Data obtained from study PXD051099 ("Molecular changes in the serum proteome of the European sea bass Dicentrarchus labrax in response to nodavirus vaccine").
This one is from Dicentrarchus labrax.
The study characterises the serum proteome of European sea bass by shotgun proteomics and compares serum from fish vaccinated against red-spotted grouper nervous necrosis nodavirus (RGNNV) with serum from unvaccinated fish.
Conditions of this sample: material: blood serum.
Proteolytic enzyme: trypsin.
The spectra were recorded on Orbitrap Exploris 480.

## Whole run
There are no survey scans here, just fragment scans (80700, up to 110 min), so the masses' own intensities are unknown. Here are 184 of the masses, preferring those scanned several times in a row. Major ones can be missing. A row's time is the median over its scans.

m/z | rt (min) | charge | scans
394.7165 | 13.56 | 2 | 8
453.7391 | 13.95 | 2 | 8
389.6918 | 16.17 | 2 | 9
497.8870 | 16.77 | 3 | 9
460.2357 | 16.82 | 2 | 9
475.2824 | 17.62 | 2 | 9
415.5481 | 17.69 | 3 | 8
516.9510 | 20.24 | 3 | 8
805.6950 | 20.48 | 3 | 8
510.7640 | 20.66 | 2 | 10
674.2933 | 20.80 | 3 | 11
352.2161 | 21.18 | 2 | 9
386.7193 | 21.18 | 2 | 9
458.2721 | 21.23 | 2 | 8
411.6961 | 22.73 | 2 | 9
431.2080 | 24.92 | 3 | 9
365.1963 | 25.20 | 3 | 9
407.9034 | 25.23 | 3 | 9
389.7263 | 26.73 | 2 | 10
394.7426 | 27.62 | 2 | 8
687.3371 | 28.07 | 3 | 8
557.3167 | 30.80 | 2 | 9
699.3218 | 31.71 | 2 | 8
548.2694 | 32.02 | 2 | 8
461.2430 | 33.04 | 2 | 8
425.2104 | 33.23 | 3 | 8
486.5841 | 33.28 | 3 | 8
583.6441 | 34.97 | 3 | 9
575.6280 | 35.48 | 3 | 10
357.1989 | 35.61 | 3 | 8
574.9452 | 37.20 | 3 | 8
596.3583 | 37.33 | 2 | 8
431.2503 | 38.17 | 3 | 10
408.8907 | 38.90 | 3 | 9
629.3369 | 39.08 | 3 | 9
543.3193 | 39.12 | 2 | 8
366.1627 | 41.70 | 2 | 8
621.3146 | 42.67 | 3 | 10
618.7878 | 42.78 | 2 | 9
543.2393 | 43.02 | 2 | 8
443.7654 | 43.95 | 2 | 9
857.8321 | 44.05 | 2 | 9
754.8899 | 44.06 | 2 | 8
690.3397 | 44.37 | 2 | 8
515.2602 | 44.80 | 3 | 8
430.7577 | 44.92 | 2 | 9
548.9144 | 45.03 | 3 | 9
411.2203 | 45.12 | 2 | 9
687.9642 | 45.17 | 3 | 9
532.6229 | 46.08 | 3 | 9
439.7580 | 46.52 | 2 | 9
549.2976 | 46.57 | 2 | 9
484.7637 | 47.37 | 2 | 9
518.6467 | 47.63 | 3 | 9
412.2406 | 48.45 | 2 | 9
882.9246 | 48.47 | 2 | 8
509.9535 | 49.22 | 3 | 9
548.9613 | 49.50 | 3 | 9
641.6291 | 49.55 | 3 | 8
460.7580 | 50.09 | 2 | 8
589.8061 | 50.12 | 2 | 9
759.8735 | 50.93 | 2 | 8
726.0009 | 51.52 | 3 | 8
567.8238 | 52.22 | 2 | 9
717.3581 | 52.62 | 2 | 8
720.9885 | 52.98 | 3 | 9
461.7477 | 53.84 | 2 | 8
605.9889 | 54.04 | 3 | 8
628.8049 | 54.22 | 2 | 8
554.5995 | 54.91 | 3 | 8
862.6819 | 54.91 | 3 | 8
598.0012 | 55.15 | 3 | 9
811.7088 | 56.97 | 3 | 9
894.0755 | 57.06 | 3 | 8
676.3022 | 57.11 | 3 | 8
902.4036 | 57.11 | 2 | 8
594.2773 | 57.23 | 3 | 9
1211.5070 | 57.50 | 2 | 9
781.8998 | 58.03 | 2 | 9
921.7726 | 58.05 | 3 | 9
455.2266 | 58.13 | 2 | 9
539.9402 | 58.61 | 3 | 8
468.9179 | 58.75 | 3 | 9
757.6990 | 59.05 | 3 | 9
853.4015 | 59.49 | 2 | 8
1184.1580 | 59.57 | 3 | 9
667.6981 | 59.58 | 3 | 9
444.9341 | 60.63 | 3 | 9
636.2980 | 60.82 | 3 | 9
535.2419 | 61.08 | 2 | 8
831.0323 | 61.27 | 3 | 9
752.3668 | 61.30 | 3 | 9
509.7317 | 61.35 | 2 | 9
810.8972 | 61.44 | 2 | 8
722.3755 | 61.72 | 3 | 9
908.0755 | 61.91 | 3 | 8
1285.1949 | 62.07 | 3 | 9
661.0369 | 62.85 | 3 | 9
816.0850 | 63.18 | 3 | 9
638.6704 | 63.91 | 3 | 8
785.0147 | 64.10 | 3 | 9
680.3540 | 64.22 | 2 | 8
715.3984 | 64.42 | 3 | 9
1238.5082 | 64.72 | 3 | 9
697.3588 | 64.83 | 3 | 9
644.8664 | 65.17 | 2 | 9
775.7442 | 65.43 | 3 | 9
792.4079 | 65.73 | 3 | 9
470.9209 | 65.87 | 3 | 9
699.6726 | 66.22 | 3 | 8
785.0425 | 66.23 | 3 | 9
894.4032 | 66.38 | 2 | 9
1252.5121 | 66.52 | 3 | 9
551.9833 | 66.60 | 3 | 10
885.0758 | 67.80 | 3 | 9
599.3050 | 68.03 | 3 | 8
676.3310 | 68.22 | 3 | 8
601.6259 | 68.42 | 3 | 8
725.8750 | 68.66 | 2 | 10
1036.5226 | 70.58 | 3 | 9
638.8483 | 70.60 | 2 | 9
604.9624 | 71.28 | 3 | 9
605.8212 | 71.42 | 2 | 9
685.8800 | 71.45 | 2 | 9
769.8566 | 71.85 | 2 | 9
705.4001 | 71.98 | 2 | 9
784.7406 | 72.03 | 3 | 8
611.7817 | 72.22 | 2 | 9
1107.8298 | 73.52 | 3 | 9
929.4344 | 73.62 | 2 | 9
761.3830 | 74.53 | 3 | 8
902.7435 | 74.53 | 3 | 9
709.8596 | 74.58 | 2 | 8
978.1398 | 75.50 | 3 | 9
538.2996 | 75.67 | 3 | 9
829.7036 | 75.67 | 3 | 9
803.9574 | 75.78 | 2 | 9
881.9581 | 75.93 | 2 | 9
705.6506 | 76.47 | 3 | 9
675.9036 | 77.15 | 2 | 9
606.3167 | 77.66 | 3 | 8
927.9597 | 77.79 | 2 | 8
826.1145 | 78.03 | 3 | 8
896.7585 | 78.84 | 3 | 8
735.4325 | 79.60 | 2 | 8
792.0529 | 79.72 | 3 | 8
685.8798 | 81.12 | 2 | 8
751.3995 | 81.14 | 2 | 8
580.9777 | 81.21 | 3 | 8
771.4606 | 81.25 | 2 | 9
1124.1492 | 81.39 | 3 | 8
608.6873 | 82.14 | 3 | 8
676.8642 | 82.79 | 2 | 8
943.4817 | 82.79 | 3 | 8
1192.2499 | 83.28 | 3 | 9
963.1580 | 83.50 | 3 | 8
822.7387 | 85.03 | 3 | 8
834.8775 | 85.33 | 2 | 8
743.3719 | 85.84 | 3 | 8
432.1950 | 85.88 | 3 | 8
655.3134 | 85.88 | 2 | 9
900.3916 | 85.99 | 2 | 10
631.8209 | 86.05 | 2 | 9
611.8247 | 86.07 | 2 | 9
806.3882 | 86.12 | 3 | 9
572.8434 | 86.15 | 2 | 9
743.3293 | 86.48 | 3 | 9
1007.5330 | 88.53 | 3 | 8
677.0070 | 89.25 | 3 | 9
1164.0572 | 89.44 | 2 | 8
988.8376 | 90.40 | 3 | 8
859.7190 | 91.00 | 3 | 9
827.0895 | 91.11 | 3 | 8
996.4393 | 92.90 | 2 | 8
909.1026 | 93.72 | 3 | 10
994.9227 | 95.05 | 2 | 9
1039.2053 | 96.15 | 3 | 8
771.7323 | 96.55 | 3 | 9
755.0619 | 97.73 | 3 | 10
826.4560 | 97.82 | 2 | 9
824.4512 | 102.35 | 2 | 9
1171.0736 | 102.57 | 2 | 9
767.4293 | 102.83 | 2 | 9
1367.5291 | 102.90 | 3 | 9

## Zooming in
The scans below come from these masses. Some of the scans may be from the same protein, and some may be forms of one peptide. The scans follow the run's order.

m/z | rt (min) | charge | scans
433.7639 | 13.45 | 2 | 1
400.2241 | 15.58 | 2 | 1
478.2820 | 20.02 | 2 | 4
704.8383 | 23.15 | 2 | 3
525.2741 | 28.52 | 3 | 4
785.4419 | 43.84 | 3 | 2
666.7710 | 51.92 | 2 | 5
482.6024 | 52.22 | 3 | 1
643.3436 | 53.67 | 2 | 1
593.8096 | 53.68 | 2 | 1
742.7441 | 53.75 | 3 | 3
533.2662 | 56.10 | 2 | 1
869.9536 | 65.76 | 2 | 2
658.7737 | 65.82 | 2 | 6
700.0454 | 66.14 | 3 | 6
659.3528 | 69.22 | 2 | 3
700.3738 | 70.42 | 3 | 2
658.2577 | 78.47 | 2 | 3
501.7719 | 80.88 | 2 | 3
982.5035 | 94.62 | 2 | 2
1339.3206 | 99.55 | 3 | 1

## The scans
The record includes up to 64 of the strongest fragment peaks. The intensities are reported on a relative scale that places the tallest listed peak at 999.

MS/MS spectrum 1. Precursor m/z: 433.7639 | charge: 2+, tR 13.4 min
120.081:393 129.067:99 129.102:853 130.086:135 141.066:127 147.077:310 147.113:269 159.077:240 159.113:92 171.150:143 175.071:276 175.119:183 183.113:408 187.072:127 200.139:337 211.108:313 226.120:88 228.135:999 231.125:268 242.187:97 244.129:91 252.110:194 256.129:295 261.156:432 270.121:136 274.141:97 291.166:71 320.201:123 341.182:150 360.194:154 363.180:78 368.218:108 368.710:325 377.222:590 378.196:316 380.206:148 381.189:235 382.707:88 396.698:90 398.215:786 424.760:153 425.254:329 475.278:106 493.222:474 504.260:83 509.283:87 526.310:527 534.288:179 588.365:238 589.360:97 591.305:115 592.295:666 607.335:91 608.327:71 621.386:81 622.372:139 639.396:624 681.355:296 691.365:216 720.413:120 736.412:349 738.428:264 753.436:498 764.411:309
Leading candidate: LNLKHNK
Posterior probability: 0.99
Source protein: LRRCT domain-containing protein (LOC127367924, A0A8C4H426)
Peak labels: 228.135 [b(2)], 129.102 [y(1)-H2O], 398.215 [y(3)], 639.396 [y(5)], 377.222 [y(6)²⁺], 526.310 [y(4)], 753.436 [y(6)], 261.156 [y(2)], 736.412 [y(6)-NH3], 200.139 [a(2)], 425.254 [prec-NH3²⁺], 368.710 [y(6)-NH3²⁺], 211.108 [b(2)-NH3], 147.113 [y(1)], 588.365 [b(5)-H2O], 381.189 [y(3)-NH3], 252.110 [int(HN)], 424.760 [prec-H2O²⁺], 380.206 [y(3)-H2O], 622.372 [y(5)-NH3], 130.086 [y(1)-NH3], 320.201 [y(5)²⁺], 720.413 [b(6)], 242.187 [int(LK)], 244.129 [y(2)-NH3], 509.283 [y(4)-NH3]

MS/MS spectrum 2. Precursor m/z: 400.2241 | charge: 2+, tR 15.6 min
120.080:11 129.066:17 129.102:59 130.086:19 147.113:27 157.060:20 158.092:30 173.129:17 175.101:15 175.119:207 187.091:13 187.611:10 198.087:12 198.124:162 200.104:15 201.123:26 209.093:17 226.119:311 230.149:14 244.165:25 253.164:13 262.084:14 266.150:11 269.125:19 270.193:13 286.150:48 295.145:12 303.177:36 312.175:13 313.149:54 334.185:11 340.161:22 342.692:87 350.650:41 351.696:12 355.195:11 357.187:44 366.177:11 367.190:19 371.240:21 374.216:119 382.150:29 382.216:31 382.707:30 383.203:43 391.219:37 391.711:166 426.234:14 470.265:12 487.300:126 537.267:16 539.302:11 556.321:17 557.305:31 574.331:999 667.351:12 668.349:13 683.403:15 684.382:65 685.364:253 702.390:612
Leading candidate: PQSLAQR
Posterior probability: 0.99
Source protein: LRRCT domain-containing protein (LOC127367924, A0A8C4H426)
Peak labels: 574.331 [y(5)], 702.390 [y(6)], 226.119 [b(2)], 685.364 [y(6)-NH3], 175.119 [y(1)], 391.711 [prec-NH3²⁺], 198.124 [a(2)], 487.300 [y(4)], 374.216 [y(3)], 342.692 [y(6)-H2O²⁺], 684.382 [y(6)-H2O], 313.149 [b(3)], 286.150 [y(2)-NH3], 357.187 [y(3)-NH3], 391.219 [prec-H2O²⁺], 303.177 [y(2)], 557.305 [y(5)-NH3], 158.092 [y(1)-NH3], 201.123 [int(SL)], 556.321 [y(5)-H2O], 209.093 [b(2)-NH3], 173.129 [int(SL-CO)], 200.104 [int(AQ)], 426.234 [b(4)], 351.696 [y(6)²⁺]

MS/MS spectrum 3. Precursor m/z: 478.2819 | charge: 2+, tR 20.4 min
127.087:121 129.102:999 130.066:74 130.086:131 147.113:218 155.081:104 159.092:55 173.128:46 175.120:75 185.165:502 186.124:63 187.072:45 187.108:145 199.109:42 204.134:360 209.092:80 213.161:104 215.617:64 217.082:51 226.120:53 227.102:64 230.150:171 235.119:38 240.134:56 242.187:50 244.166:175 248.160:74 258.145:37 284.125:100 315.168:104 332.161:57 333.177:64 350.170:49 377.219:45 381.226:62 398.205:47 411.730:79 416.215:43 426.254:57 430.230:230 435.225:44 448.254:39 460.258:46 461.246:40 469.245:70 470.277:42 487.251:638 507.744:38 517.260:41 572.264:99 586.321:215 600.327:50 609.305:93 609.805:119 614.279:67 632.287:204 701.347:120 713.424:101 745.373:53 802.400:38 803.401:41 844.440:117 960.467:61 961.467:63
Leading candidate: NKINELPK
Posterior probability: 0.90
Source protein: LRRCT domain-containing protein (LOC127367924, A0A8C4H426)
Peak labels: 129.102 [y(1)-H2O], 147.113 [y(1)], 244.166 [y(2)], 130.086 [y(1)-NH3], 713.424 [y(6)], 226.120 [b(2)-NH3], 600.327 [y(5)], 470.277 [b(4)]

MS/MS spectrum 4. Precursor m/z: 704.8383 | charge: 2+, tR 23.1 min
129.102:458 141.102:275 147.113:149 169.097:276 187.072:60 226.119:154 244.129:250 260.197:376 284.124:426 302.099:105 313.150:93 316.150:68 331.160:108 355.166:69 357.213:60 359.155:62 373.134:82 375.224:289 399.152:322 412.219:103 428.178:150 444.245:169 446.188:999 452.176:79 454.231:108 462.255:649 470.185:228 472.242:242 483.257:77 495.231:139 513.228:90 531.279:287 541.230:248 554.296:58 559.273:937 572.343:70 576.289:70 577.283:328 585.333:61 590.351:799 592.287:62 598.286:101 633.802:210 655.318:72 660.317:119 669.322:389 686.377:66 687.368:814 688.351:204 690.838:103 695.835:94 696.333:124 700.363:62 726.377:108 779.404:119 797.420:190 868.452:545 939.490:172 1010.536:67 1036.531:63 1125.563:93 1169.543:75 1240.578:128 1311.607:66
Leading candidate: GEPAEAGPDGLPGNK
Posterior probability: 0.85
Source protein: Fibrillar collagen NC1 domain-containing protein (si:dkey-61l1.4, A0A8P4GAW2)
Peak labels: 129.102 [y(1)-H2O], 284.124 [b(3)], 244.129 [y(2)-NH3], 797.420 [y(8)], 147.113 [y(1)], 696.333 [prec-NH3²⁺], 779.404 [y(8)-H2O], 454.231 [y(10)-H2O²⁺], 695.835 [prec-H2O²⁺], 1125.563 [y(12)], 355.166 [b(4)], 700.363 [y(7)], 585.333 [y(6)], 187.072 [b(2)]

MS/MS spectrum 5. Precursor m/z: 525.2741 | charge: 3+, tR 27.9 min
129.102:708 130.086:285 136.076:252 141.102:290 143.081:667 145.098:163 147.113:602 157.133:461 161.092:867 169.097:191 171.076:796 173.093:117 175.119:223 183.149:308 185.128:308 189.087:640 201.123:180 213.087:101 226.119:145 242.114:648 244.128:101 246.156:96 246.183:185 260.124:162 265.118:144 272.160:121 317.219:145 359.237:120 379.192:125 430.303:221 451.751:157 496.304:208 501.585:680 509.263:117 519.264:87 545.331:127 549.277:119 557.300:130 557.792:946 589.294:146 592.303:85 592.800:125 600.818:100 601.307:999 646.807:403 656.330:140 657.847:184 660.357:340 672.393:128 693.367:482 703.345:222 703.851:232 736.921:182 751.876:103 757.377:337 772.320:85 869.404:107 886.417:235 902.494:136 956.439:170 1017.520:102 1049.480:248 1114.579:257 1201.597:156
Leading candidate: unassigned
Some peaks fit a peptide that may have been co-isolated: APIDKYETC(cam)HLAR (3+, m/z 525.26): 169.097 [b(2)], 175.119 [y(1)], 246.156 [y(2)], 359.237 [y(3)], 656.330 [y(5)], 757.377 [y(6)], 886.417 [y(7)], 1049.480 [y(8)]

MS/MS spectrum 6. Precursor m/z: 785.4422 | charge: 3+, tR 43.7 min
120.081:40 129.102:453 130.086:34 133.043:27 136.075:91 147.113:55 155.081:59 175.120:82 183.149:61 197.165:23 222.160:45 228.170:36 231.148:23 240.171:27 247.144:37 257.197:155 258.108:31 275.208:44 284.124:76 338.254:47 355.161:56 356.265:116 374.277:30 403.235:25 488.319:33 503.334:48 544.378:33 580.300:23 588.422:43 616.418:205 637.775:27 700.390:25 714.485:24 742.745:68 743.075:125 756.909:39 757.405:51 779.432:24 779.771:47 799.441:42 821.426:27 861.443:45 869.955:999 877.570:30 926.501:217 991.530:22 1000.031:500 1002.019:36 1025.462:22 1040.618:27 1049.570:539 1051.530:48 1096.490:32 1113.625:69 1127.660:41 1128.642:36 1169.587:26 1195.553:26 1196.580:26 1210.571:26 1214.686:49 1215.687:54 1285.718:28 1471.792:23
Leading candidate: KKVFLPENIVC(cam)ARPQSLAQR
Posterior probability: 0.99
Source protein: LRRCT domain-containing protein (LOC127367924, A0A8C4H426)
Peak labels: 869.955 [y(15)²⁺], 1049.570 [y(18)²⁺], 1000.031 [y(17)²⁺], 129.102 [b(2)²⁺], 926.501 [y(16)²⁺], 616.418 [b(5)], 257.197 [b(2)], 743.075 [y(19)³⁺ 13C], 356.265 [b(3)], 175.120 [y(1)], 1113.625 [y(19)²⁺], 742.745 [y(19)³⁺], 757.405 [y(13)²⁺ 13C], 503.334 [b(4)], 779.771 [prec-NH3³⁺], 338.254 [b(3)-H2O], 861.443 [y(15)-NH3²⁺], 588.422 [a(5)], 799.441 [y(7)], 120.081 [imm. F], 756.909 [y(13)²⁺], 247.144 [int(VF)], 228.170 [int(KV)], 488.319 [int(KVFL)], 240.171 [b(2)-NH3], 821.426 [y(14)²⁺], 133.043 [imm. C(cam)], 1169.587 [y(10)-NH3], 700.390 [b(12)²⁺], 779.432 [prec-H2O³⁺], 991.530 [y(17)-NH3²⁺]

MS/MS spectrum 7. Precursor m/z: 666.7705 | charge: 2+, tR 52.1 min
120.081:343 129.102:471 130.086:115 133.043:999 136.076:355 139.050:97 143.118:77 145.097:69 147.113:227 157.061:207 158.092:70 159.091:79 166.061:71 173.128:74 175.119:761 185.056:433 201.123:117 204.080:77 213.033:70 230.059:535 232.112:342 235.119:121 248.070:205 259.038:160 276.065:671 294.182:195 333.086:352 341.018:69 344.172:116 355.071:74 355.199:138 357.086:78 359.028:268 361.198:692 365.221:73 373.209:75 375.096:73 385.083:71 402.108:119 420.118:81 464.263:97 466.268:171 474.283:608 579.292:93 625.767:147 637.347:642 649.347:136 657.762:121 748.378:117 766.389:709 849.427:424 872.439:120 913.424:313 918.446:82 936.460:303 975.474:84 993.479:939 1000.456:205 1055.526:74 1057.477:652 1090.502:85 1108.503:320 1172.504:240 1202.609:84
Leading candidate: C(cam)DGSM(ox)EYLWR
Posterior probability: 0.99
Source protein: LRRCT domain-containing protein (LOC127367924, A0A8C4H426)
Peak labels: 133.043 [a(1)], 993.479 [y(8)-CH4SO], 175.119 [y(1)], 766.389 [y(5)], 361.198 [y(2)], 276.065 [b(2)], 1057.477 [y(8)], 637.347 [y(4)], 474.283 [y(3)], 849.427 [y(6)-CH4SO], 136.076 [imm. Y], 333.086 [b(3)], 1108.503 [y(9)-CH4SO], 913.424 [y(6)], 936.460 [y(7)-CH4SO], 1172.504 [y(9)], 1000.456 [y(7)], 248.070 [a(2)], 657.762 [prec-H2O²⁺], 402.108 [b(4)-H2O], 748.378 [y(5)-H2O], 344.172 [y(2)-NH3], 420.118 [b(4)], 159.091 [imm. W], 158.092 [y(1)-NH3]

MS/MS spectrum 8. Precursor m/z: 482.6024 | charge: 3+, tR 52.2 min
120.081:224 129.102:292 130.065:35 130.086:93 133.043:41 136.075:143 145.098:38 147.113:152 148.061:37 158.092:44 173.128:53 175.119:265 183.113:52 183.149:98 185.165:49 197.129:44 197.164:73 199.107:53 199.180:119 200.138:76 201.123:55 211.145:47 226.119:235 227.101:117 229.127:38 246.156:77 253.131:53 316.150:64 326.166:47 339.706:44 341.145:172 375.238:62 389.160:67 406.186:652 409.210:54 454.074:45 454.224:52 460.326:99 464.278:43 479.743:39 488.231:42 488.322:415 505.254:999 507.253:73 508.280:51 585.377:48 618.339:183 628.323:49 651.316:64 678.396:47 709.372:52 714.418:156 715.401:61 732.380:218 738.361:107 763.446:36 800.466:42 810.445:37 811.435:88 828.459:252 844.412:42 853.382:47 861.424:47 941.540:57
Leading candidate: KVFLPENIVC(cam)AR
Posterior probability: 0.99
Source protein: LRRCT domain-containing protein (LOC127367924, A0A8C4H426)
Peak labels: 505.254 [y(4)], 406.186 [y(3)], 488.322 [b(4)], 175.119 [y(1)], 828.459 [b(7)], 120.081 [imm. F], 732.380 [y(6)], 618.339 [y(5)], 341.145 [int(PEN)], 714.418 [b(6)], 227.101 [int(PE)], 460.326 [a(4)], 811.435 [b(7)-NH3], 246.156 [y(2)], 389.160 [y(3)-NH3], 375.238 [b(3)], 941.540 [b(8)], 253.131 [y(4)²⁺], 199.107 [int(PE-CO)], 585.377 [b(5)], 861.424 [y(7)], 211.145 [b(2)-NH3], 158.092 [y(1)-NH3], 488.231 [y(4)-NH3], 800.466 [a(7)], 133.043 [imm. C(cam)], 479.743 [y(8)²⁺], 229.127 [y(2)-NH3], 810.445 [b(7)-H2O]

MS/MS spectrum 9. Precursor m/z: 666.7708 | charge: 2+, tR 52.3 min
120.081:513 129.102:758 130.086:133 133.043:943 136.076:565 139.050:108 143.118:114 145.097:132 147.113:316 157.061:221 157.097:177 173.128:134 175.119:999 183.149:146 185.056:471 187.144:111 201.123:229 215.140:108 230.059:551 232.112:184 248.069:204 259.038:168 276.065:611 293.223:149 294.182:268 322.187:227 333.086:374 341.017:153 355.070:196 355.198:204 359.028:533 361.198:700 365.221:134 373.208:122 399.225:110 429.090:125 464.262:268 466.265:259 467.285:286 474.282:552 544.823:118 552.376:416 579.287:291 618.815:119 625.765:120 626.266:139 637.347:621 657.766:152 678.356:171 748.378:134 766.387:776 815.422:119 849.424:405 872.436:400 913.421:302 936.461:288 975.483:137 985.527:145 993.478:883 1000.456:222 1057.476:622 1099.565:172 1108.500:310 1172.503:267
Same precursor as scan 7 and at about the same time. The peaks in common include scan 7's y(2), y(3), y(4), y(5), y(6), y(7), y(8) and y(9).
Leading candidate: C(cam)DGSM(ox)EYLWR
Posterior probability: 0.99
Source protein: LRRCT domain-containing protein (LOC127367924, A0A8C4H426)
Peak labels: 175.119 [y(1)], 133.043 [a(1)], 993.478 [y(8)-CH4SO], 766.387 [y(5)], 361.198 [y(2)], 1057.476 [y(8)], 637.347 [y(4)], 276.065 [b(2)], 136.076 [imm. Y], 474.282 [y(3)], 849.424 [y(6)-CH4SO], 333.086 [b(3)], 1108.500 [y(9)-CH4SO], 913.421 [y(6)], 936.461 [y(7)-CH4SO], 1172.503 [y(9)], 1000.456 [y(7)], 248.069 [a(2)], 657.766 [prec-H2O²⁺], 748.378 [y(5)-H2O]

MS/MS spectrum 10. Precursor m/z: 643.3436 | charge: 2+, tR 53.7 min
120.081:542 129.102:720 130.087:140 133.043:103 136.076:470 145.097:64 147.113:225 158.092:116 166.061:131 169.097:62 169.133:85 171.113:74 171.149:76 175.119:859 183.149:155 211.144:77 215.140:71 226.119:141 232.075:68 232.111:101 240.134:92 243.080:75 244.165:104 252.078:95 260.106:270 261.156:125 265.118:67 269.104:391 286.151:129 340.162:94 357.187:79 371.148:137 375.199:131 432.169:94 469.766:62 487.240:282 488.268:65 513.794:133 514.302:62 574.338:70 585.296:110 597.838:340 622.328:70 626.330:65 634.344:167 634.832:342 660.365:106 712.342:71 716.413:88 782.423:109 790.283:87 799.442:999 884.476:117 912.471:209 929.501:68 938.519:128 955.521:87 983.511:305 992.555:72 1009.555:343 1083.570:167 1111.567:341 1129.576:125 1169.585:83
Leading candidate: VC(cam)ARPQSLAQR
Posterior probability: 0.99
Source protein: LRRCT domain-containing protein (LOC127367924, A0A8C4H426)
Peak labels: 799.442 [y(7)], 175.119 [y(1)], 1009.555 [y(9)-NH3], 634.832 [prec-NH3²⁺], 1111.567 [b(10)], 983.511 [b(9)], 487.240 [b(4)], 260.106 [b(2)], 912.471 [b(8)], 634.344 [prec-H2O²⁺], 1083.570 [a(10)], 226.119 [int(PQ)], 513.794 [y(9)²⁺], 286.151 [y(2)-NH3], 938.519 [y(8)-NH3], 884.476 [a(8)], 158.092 [y(1)-NH3], 585.296 [y(10)-NH3²⁺], 133.043 [imm. C(cam)], 232.111 [a(2)], 1169.585 [y(10)-NH3], 357.187 [y(3)-NH3], 232.075 [int(C(cam)A)], 469.766 [y(8)-NH3²⁺]

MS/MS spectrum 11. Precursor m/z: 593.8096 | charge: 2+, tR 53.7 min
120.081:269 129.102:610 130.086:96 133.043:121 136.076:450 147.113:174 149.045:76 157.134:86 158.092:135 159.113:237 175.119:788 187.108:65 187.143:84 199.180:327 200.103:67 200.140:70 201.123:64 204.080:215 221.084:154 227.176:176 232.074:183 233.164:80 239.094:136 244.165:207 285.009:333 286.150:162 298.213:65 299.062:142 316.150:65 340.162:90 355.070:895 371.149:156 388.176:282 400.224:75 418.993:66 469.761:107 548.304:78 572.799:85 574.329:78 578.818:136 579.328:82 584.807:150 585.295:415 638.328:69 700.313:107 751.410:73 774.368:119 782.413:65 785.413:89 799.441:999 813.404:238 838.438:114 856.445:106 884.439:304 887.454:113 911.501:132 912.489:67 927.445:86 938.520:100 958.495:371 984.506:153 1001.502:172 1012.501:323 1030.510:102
Relative to scan 10, the neutral mass is about 99.07 Da lighter. The peaks in common include that scan's y(1) and y(7). Shifted by that mass: that scan's b(4) to 388.176 (b(3) here), b(8) to 813.404 (b(7) here), b(9) to 884.439 (b(8) here), b(10) to 1012.501 (b(9) here).
Leading candidate: C(cam)ARPQSLAQR
Posterior probability: 0.99
Source protein: LRRCT domain-containing protein (LOC127367924, A0A8C4H426)
Peak labels: 799.441 [y(7)], 175.119 [y(1)], 585.295 [prec-NH3²⁺], 1012.501 [b(9)], 884.439 [b(8)], 388.176 [b(3)], 813.404 [b(7)], 204.080 [a(2)], 232.074 [b(2)], 286.150 [y(2)-NH3], 371.149 [b(3)-NH3], 984.506 [a(9)], 584.807 [prec-H2O²⁺], 158.092 [y(1)-NH3], 133.043 [a(1)], 700.313 [b(6)], 469.761 [y(8)-NH3²⁺], 856.445 [a(8)], 938.520 [y(8)-NH3], 574.329 [y(5)], 400.224 [y(7)²⁺], 200.103 [int(AQ)], 782.413 [y(7)-NH3], 201.123 [int(SL)]

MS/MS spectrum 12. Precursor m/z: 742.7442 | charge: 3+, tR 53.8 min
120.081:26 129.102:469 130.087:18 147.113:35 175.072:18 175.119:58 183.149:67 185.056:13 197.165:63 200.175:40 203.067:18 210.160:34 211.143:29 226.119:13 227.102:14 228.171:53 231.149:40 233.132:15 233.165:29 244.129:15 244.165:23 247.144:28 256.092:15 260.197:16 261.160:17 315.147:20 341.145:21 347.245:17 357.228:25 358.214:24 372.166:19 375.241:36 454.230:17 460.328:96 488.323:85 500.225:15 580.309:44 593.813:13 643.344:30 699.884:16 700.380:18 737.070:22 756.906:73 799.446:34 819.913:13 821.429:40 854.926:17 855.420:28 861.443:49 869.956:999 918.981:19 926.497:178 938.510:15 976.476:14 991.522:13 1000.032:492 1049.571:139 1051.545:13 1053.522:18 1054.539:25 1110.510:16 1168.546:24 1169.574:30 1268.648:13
Compared with scan 6, the neutral mass is about 128.09 Da lighter. The peaks in common include scan 6's y(1), y(7), y(13)²⁺, y(14)²⁺, y(15)²⁺, y(16)²⁺, y(17)²⁺ and y(18)²⁺. Moved by the same mass: scan 6's b(3) to 228.171 (b(2) here), b(4) to 375.241 (b(3) here), b(5) to 488.323 (b(4) here).
Leading candidate: KVFLPENIVC(cam)ARPQSLAQR
Posterior probability: 0.99
Source protein: LRRCT domain-containing protein (LOC127367924, A0A8C4H426)
Peak labels: 869.956 [y(15)²⁺], 1000.032 [y(17)²⁺], 926.497 [y(16)²⁺], 1049.571 [y(18)²⁺], 460.328 [a(4)], 488.323 [b(4)], 756.906 [y(13)²⁺], 175.119 [y(1)], 228.171 [b(2)], 861.443 [y(15)-NH3²⁺], 821.429 [y(14)²⁺], 200.175 [a(2)], 375.241 [b(3)], 799.446 [y(7)], 210.160 [b(2)-H2O], 643.344 [y(11)²⁺], 1169.574 [y(10)-NH3], 233.165 [int(FL-CO)], 211.143 [b(2)-NH3], 247.144 [int(VF)], 120.081 [imm. F], 357.228 [b(3)-H2O], 358.214 [b(3)-NH3], 737.070 [prec-NH3³⁺], 341.145 [int(PEN)], 700.380 [y(12)²⁺ 13C], 454.230 [int(LPEN)], 347.245 [a(3)], 261.160 [int(FL)], 699.884 [y(12)²⁺], 938.510 [y(8)-NH3], 227.102 [int(PE)], 593.813 [y(10)²⁺], 1268.648 [y(11)-NH3], 991.522 [y(17)-NH3²⁺], 226.119 [int(PQ)]

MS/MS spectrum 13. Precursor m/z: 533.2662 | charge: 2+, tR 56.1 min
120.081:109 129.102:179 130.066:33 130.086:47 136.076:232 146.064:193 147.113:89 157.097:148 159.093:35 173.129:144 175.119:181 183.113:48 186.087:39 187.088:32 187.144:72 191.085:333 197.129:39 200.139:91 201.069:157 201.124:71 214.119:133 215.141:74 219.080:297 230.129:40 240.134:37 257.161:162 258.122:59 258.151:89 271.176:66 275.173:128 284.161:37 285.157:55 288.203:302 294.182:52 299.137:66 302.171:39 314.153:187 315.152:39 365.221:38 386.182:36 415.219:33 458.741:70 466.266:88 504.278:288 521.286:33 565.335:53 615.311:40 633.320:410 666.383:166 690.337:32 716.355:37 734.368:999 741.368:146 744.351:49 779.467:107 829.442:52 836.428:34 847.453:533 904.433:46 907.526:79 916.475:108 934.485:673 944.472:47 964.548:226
Leading candidate: MSLTESELR
Posterior probability: 0.99
Source protein: LRRCT domain-containing protein (LOC127367924, A0A8C4H426)
Peak labels: 734.368 [y(6)], 934.485 [y(8)], 847.453 [y(7)], 633.320 [y(5)], 191.085 [a(2)], 288.203 [y(2)], 219.080 [b(2)], 504.278 [y(4)], 314.153 [b(3)-H2O], 175.119 [y(1)], 201.069 [b(2)-H2O], 173.129 [int(SL-CO)], 916.475 [y(8)-H2O], 215.141 [int(LT)], 187.144 [int(LT-CO)], 201.124 [int(SL)], 458.741 [y(8)-H2O²⁺], 271.176 [y(2)-NH3], 829.442 [y(7)-H2O], 183.113 [int(SL-H2O)], 615.311 [y(5)-H2O], 197.129 [int(LT-H2O)], 302.171 [int(SLT)], 716.355 [y(6)-H2O], 284.161 [int(SLT-H2O)]

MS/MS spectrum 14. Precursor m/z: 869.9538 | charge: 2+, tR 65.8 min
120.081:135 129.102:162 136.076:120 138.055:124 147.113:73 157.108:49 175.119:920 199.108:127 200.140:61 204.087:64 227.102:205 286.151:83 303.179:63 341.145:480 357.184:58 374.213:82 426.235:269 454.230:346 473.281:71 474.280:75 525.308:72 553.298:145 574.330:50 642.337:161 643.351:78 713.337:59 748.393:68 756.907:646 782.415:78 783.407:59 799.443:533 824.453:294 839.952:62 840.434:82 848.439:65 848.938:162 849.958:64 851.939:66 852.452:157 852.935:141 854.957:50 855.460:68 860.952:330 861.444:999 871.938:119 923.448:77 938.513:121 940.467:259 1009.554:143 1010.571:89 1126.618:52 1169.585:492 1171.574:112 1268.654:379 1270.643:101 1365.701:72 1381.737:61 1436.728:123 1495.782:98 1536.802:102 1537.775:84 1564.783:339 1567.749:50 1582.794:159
Relative to scan 10, the neutral mass is about 453.22 Da heavier. Recurring here: scan 10's y(1) and y(7). Shifted by that mass: scan 10's b(4) to 940.467 (b(8) here), b(8) to 1365.701 (b(12) here), b(9) to 1436.728 (b(13) here), b(10) to 1564.783 (b(14) here).
Leading candidate: PENIVC(cam)ARPQSLAQR
Posterior probability: 0.99
Source protein: LRRCT domain-containing protein (LOC127367924, A0A8C4H426)
Peak labels: 861.444 [prec-NH3²⁺], 175.119 [y(1)], 756.907 [y(13)²⁺], 799.443 [y(7)], 1169.585 [y(10)-NH3], 341.145 [b(3)], 1268.654 [y(11)-NH3], 454.230 [b(4)], 1564.783 [b(14)], 860.952 [prec-H2O²⁺], 426.235 [a(4)], 940.467 [b(8)], 227.102 [b(2)], 553.298 [b(5)], 1009.554 [y(9)-NH3], 199.108 [a(2)], 1436.728 [b(13)], 938.513 [y(8)-NH3], 1536.802 [a(14)], 1495.782 [y(13)-NH3], 286.151 [y(2)-NH3], 374.213 [y(3)], 782.415 [y(7)-NH3], 923.448 [b(8)-NH3], 1365.701 [b(12)], 748.393 [y(13)-NH3²⁺], 303.179 [y(2)], 1381.737 [y(12)-NH3], 357.184 [y(3)-NH3], 574.330 [y(5)], 157.108 [y(1)-H2O]

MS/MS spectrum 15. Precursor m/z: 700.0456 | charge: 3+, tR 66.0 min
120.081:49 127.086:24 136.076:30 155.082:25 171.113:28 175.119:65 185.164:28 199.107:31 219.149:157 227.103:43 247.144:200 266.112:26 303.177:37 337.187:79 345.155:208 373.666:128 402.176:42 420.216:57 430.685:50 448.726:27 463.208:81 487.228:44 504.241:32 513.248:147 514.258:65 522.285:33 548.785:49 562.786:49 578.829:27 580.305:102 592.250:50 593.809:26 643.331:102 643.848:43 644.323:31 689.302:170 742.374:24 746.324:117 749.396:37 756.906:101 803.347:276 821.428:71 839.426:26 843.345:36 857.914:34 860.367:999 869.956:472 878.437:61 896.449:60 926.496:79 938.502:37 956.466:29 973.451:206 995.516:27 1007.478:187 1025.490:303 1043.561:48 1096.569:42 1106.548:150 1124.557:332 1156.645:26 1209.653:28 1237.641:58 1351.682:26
Relative to scan 12, this peptide measures about 128.10 Da lighter. Shared peaks include scan 12's y(1), y(10)²⁺, y(13)²⁺, y(14)²⁺, y(15)²⁺ and y(16)²⁺. Moved by the same mass: that scan's b(3) to 247.144 (b(2) here).
Leading candidate: VFLPENIVC(cam)ARPQSLAQR
Posterior probability: 0.90
Source protein: LRRCT domain-containing protein (LOC127367924, A0A8C4H426)
Peak labels: 869.956 [y(15)²⁺], 247.144 [b(2)], 219.149 [a(2)], 580.305 [y(15)³⁺], 756.906 [y(13)²⁺], 926.496 [y(16)²⁺], 821.428 [y(14)²⁺], 175.119 [y(1)], 120.081 [imm. F], 303.177 [y(2)], 593.809 [y(10)²⁺]
Probably mixed in: EGPVERVEEVIGGGPEC(cam)QR (3+, m/z 699.67): 463.208 [y(3)], 592.250 [y(4)], 689.302 [y(5)], 746.324 [y(6)], 803.347 [y(7)], 860.367 [y(8)], 896.449 [b(8)], 973.451 [y(9)], 1025.490 [b(9)], 1124.557 [b(10)], 1237.641 [b(11)], 1351.682 [b(13)]

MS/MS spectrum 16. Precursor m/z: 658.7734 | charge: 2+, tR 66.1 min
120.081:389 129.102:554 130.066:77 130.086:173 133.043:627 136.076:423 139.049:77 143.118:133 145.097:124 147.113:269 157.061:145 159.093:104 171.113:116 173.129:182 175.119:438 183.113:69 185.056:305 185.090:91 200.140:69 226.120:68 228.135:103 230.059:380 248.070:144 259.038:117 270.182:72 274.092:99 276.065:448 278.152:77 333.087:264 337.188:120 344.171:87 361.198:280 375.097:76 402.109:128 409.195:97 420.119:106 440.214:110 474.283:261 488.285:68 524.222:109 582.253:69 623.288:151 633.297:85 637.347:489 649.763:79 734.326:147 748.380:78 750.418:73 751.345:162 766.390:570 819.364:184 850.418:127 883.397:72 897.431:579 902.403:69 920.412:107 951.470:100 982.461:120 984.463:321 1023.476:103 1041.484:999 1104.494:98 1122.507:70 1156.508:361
Relative to scan 7, the neutral mass is about 15.99 Da lighter. Shared peaks include that scan's b(2), b(3), b(4), y(1), y(2), y(3), y(4) and y(5). Moved by the same mass: scan 7's y(6) to 897.431, y(7) to 984.463, y(8) to 1041.484, y(9) to 1156.508.
Leading candidate: C(cam)DGSMEYLWR
Posterior probability: 0.99
Source protein: LRRCT domain-containing protein (LOC127367924, A0A8C4H426)
Peak labels: 1041.484 [y(8)], 133.043 [a(1)], 897.431 [y(6)], 766.390 [y(5)], 637.347 [y(4)], 276.065 [b(2)], 175.119 [y(1)], 136.076 [imm. Y], 1156.508 [y(9)], 984.463 [y(7)], 361.198 [y(2)], 333.087 [b(3)], 474.283 [y(3)], 248.070 [a(2)], 402.109 [b(4)-H2O], 440.214 [y(6)-H2O²⁺], 420.119 [b(4)], 159.093 [imm. W], 1023.476 [y(8)-H2O], 344.171 [y(2)-NH3], 649.763 [prec-H2O²⁺], 748.380 [y(5)-H2O]

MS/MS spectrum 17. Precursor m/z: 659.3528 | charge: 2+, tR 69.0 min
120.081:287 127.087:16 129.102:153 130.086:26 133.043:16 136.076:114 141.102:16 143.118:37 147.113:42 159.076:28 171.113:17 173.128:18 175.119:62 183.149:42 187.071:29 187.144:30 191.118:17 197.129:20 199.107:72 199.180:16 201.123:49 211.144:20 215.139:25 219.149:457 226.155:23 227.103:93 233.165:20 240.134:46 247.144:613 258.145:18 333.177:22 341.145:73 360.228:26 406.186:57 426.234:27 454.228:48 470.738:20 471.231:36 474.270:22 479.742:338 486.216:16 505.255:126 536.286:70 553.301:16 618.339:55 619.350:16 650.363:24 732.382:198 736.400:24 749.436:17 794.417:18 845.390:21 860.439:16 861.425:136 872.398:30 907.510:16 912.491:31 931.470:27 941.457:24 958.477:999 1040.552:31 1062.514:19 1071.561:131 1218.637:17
Relative to scan 8, the neutral mass is about 128.09 Da lighter. Shared peaks include scan 8's y(1), y(3), y(4), y(5), y(6), y(7) and y(8)²⁺. Moved by the same mass: scan 8's b(3) to 247.144 (b(2) here), b(4) to 360.228 (b(3) here).
Leading candidate: VFLPENIVC(cam)AR
Posterior probability: 0.99
Source protein: LRRCT domain-containing protein (LOC127367924, A0A8C4H426)
Peak labels: 958.477 [y(8)], 247.144 [b(2)], 219.149 [a(2)], 479.742 [y(8)²⁺], 120.081 [imm. F], 732.382 [y(6)], 861.425 [y(7)], 1071.561 [y(9)], 505.255 [y(4)], 227.103 [int(PE)], 341.145 [int(PEN)], 199.107 [int(PE-CO)], 536.286 [y(9)²⁺], 175.119 [y(1)], 406.186 [y(3)], 618.339 [y(5)], 454.228 [int(LPEN)], 183.149 [int(LP-CO)], 471.231 [y(8)-NH3²⁺], 360.228 [b(3)], 941.457 [y(8)-NH3], 470.738 [y(8)-H2O²⁺], 211.144 [int(LP)], 1218.637 [y(10)], 133.043 [imm. C(cam)], 553.301 [int(PENIV)]

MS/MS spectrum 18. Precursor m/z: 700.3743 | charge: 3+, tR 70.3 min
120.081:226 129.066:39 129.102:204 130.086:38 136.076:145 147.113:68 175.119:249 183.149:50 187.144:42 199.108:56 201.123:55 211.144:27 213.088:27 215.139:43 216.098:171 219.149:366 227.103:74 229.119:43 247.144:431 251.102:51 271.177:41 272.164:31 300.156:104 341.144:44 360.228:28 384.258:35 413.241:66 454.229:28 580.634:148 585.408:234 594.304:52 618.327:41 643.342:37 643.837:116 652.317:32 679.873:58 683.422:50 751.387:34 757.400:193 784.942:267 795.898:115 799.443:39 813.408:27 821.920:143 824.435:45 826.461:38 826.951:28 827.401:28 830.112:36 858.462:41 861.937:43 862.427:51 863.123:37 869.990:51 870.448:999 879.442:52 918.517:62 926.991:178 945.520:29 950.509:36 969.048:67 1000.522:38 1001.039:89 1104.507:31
Leading candidate: VFLPENIVC(cam)ARPQSLAQ(deam)R
Posterior probability: 0.40
Alternative assignments: VFLPENIVC(cam)ARPQ(deam)SLAQR, 0.25; VFLPEN(deam)IVC(cam)ARPQSLAQR, 0.20
Source protein: LRRCT domain-containing protein (LOC127367924, A0A8C4H426)
Peak labels (top candidate): 870.448 [y(15)²⁺], 247.144 [b(2)], 219.149 [a(2)], 175.119 [y(1)], 120.081 [imm. F], 757.400 [y(13)²⁺], 926.991 [y(16)²⁺], 216.098 [int(QS)], 580.634 [y(15)³⁺], 821.920 [y(14)²⁺], 643.837 [y(11)²⁺], 227.103 [int(PE)], 199.108 [int(PE-CO)], 201.123 [int(SL)], 594.304 [y(10)²⁺], 183.149 [int(LP-CO)], 341.144 [int(PEN)], 861.937 [y(15)-NH3²⁺], 618.327 [y(16)³⁺], 1000.522 [y(17)²⁺], 360.228 [b(3)], 454.229 [int(LPEN)], 211.144 [int(LP)], 813.408 [y(14)-NH3²⁺]

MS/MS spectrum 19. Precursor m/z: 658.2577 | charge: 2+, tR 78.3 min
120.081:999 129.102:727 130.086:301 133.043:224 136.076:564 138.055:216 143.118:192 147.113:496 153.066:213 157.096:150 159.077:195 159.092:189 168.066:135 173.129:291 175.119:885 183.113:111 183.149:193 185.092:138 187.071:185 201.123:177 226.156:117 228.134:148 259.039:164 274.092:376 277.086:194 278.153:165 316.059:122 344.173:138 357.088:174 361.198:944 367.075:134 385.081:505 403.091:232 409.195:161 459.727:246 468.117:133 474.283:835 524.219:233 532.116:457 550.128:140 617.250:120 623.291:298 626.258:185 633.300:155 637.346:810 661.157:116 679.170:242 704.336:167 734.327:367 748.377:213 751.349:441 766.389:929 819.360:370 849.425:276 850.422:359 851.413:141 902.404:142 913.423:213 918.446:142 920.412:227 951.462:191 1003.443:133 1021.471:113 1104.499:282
Compared with scan 7, this peptide measures about 17.03 Da lighter. The peaks in common include scan 7's y(1), y(2), y(3), y(4), y(5) and y(6). Shifted by that mass: that scan's b(2) to 259.039, b(3) to 316.059, b(4) to 403.091.
Leading candidate: C(pyrocam)DGSM(ox)EYLWR
Posterior probability: 0.75
Source protein: LRRCT domain-containing protein (LOC127367924, A0A8C4H426), if the peptide is right
Peak labels: 361.198 [y(2)], 766.389 [y(5)], 175.119 [y(1)], 474.283 [y(3)], 637.346 [y(4)], 136.076 [imm. Y], 385.081 [b(4)-H2O], 532.116 [b(5)-H2O], 849.425 [y(6)-CH4SO], 679.170 [b(6)], 403.091 [b(4)], 913.423 [y(6)], 748.377 [y(5)-H2O], 277.086 [int(M(ox)E)], 159.092 [imm. W], 626.258 [prec-CH4SO²⁺], 259.039 [b(2)], 550.128 [b(5)], 344.173 [y(2)-NH3], 316.059 [b(3)], 661.157 [b(6)-H2O]

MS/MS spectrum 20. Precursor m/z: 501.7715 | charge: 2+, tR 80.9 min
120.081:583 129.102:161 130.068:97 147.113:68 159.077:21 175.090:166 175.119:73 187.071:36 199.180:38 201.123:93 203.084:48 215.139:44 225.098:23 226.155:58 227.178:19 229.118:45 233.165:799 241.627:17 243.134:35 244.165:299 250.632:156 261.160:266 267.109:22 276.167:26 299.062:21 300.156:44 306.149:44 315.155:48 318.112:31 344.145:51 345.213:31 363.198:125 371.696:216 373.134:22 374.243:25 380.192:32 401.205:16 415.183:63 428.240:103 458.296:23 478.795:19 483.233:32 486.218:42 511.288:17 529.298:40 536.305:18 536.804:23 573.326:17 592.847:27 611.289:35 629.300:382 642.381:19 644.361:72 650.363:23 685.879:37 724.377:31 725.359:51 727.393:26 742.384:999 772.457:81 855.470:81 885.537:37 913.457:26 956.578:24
Leading candidate: SHKEFLNK
Posterior probability: 0.80
Source protein: Trafficking protein particle complex subunit 11 (A0A8C4DLA9), if the peptide is right
Peak labels: 742.384 [b(6)], 120.081 [imm. F], 629.300 [b(5)], 261.160 [y(2)], 371.696 [b(6)²⁺], 129.102 [y(1)-H2O], 147.113 [y(1)], 725.359 [b(6)-NH3], 315.155 [b(5)²⁺], 306.149 [b(5)-H2O²⁺], 611.289 [b(5)-H2O], 724.377 [b(6)-H2O], 374.243 [y(3)], 650.363 [y(5)], 225.098 [b(2)]

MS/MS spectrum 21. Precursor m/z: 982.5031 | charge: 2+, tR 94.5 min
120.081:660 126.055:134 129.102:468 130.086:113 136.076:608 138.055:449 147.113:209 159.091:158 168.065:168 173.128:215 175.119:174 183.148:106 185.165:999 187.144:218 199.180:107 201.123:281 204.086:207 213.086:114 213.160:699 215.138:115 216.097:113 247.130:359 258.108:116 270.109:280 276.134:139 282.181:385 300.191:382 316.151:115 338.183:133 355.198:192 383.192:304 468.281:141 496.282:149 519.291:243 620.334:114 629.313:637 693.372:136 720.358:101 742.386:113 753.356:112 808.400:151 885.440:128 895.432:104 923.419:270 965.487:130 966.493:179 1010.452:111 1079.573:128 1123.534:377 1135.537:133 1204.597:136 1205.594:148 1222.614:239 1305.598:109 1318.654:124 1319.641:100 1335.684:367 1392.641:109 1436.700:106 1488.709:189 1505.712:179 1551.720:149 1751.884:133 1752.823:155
Leading candidate: VLSLDDNQLSHIPDGLLD
Posterior probability: 0.99
Source protein: LRRCT domain-containing protein (LOC127367924, A0A8C4H426)
Peak labels: 185.165 [a(2)], 213.160 [b(2)], 629.313 [y(6)], 282.181 [b(3)-H2O], 300.191 [b(3)], 1335.684 [b(12)], 247.130 [y(2)], 383.192 [int(IPDG)], 270.109 [int(PDG)], 1222.614 [b(11)], 966.493 [y(9)], 1551.720 [y(14)], 1205.594 [b(11)-NH3], 1204.597 [b(11)-H2O], 338.183 [int(LSH)], 1079.573 [y(10)], 885.440 [b(8)], 1318.654 [b(12)-NH3], 316.151 [int(SLD)], 742.386 [y(7)], 1436.700 [y(13)]

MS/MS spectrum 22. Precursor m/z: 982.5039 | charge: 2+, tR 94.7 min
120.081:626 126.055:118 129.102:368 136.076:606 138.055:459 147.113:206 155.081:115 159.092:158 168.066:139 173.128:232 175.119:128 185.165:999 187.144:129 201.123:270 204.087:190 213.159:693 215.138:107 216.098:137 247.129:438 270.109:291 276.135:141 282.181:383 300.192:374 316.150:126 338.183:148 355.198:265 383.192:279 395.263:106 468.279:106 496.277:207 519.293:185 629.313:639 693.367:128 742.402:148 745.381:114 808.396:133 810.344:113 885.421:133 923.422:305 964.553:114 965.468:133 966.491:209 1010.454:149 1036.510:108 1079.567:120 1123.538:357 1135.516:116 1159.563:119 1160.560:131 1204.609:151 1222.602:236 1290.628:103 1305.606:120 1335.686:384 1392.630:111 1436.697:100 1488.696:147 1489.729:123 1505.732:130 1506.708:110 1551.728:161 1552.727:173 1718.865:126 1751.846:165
The same precursor as scan 21 and at about the same time. Recurring here: that scan's b(12), y(2), y(6), y(7), y(9), y(10), y(13) and y(14).
Leading candidate: VLSLDDNQLSHIPDGLLD
Posterior probability: 0.99
Source protein: LRRCT domain-containing protein (LOC127367924, A0A8C4H426)
Peak labels: 185.165 [a(2)], 213.159 [b(2)], 629.313 [y(6)], 247.129 [y(2)], 1335.686 [b(12)], 282.181 [b(3)-H2O], 300.192 [b(3)], 270.109 [int(PDG)], 383.192 [int(IPDG)], 1222.602 [b(11)], 966.491 [y(9)], 496.277 [int(PDGLL)], 1552.727 [y(14) 13C], 1751.846 [y(16)], 1551.728 [y(14)], 1204.609 [b(11)-H2O], 338.183 [int(LSH)], 742.402 [y(7)], 885.421 [b(8)], 316.150 [int(SLD)], 1079.567 [y(10)], 395.263 [b(4)-H2O], 1436.697 [y(13)]

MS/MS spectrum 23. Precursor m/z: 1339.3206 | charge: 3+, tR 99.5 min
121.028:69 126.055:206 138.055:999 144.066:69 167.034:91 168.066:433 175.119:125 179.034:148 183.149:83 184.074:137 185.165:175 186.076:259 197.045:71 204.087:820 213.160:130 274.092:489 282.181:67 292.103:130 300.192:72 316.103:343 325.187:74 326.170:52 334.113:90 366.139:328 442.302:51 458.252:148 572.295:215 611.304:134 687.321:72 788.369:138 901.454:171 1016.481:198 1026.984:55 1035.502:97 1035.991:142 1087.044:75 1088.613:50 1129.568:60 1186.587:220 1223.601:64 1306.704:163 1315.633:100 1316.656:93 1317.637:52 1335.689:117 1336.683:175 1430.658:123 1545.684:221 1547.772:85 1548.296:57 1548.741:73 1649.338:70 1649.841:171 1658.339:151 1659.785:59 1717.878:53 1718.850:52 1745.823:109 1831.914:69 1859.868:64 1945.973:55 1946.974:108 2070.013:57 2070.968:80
Leading candidate: VLSLDDN(deam)QLSHIPDGLLDPLNSLDDEGLDLTDNPWR
Posterior probability: 0.40
Alternative assignments: VLSLDDNQLSHIPDGLLDPLN(deam)SLDDEGLDLTDNPWR, 0.20; VLSLDDNQ(deam)LSHIPDGLLDPLNSLDDEGLDLTDNPWR, 0.20; VLSLDDNQLSHIPDGLLDPLNSLDDEGLDLTDNPWR with an M+1 precursor, 0.05
Source protein: LRRCT domain-containing protein (LOC127367924, A0A8C4H426)
Peak labels (top candidate): 1545.684 [y(13)], 1186.587 [y(10)], 572.295 [y(4)], 1016.481 [y(8)], 185.165 [a(2)], 1336.683 [b(12)], 901.454 [y(7)], 458.252 [y(3)], 788.369 [y(6)], 611.304 [int(PDGLLD)], 213.160 [b(2)], 175.119 [y(1)], 1430.658 [y(12)], 1946.974 [b(18)], 1315.633 [y(11)], 1035.502 [y(18)²⁺], 325.187 [int(PLN)], 1548.741 [b(14)], 300.192 [b(3)], 687.321 [y(5)], 282.181 [b(3)-H2O], 1223.601 [b(11)], 1129.568 [y(9)], 1026.984 [y(18)-NH3²⁺], 1718.850 [b(16)], 326.170 [int(IPD)]

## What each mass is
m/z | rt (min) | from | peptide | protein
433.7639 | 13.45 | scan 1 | LNLKHNK | LRRCT domain-containing protein (A0A8C4H426)
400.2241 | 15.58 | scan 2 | PQSLAQR | LRRCT domain-containing protein (A0A8C4H426)
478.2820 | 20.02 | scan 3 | NKINELPK | LRRCT domain-containing protein (A0A8C4H426)
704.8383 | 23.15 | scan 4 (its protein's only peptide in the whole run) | GEPAEAGPDGLPGNK | si:dkey-61l1.4 (rests on one peptide)
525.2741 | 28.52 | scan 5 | unlabelled | -
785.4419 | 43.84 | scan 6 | KKVFLPENIVC(cam)ARPQSLAQR | LRRCT domain-containing protein (A0A8C4H426)
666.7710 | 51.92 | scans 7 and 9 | C(cam)DGSM(ox)EYLWR | LRRCT domain-containing protein (A0A8C4H426)
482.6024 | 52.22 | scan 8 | KVFLPENIVC(cam)AR | LRRCT domain-containing protein (A0A8C4H426)
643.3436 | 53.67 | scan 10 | VC(cam)ARPQSLAQR | LRRCT domain-containing protein (A0A8C4H426)
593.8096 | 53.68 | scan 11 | C(cam)ARPQSLAQR | LRRCT domain-containing protein (A0A8C4H426)
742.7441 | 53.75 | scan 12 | KVFLPENIVC(cam)ARPQSLAQR | LRRCT domain-containing protein (A0A8C4H426)
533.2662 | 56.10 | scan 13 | MSLTESELR | LRRCT domain-containing protein (A0A8C4H426)
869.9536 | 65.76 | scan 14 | PENIVC(cam)ARPQSLAQR | LRRCT domain-containing protein (A0A8C4H426)
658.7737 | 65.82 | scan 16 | C(cam)DGSMEYLWR | LRRCT domain-containing protein (A0A8C4H426)
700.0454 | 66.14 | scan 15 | VFLPENIVC(cam)ARPQSLAQR | LRRCT domain-containing protein (A0A8C4H426)
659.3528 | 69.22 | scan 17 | VFLPENIVC(cam)AR | LRRCT domain-containing protein (A0A8C4H426)
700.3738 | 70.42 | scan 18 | VFLPENIVC(cam)ARPQSLAQ(deam)R (site uncertain) | LRRCT domain-containing protein (A0A8C4H426)
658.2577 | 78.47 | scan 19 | C(pyrocam)DGSM(ox)EYLWR (uncertain) | LRRCT domain-containing protein (A0A8C4H426), if the peptide is right
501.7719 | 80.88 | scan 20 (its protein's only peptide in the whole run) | SHKEFLNK (uncertain) | Trafficking protein particle complex subunit 11 (A0A8C4DLA9), if the peptide is right (rests on one peptide)
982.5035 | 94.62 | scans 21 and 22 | VLSLDDNQLSHIPDGLLD | LRRCT domain-containing protein (A0A8C4H426)
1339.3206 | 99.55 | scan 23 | VLSLDDN(deam)QLSHIPDGLLDPLNSLDDEGLDLTDNPWR (modification uncertain) | LRRCT domain-containing protein (A0A8C4H426)

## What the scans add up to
- Scans 1, 2, 3, 6, 7, 8, 9, 10, 11, 12, 13, 14, 15, 16, 17, 18, 21, 22 and 23: 15 peptides of LRRCT domain-containing protein (LOC127367924, A0A8C4H426). These scans cover residues 200-206, 229-236, 247-292, 299-318 and 321-329 of its 332 residues. Scan 19 may belong here too.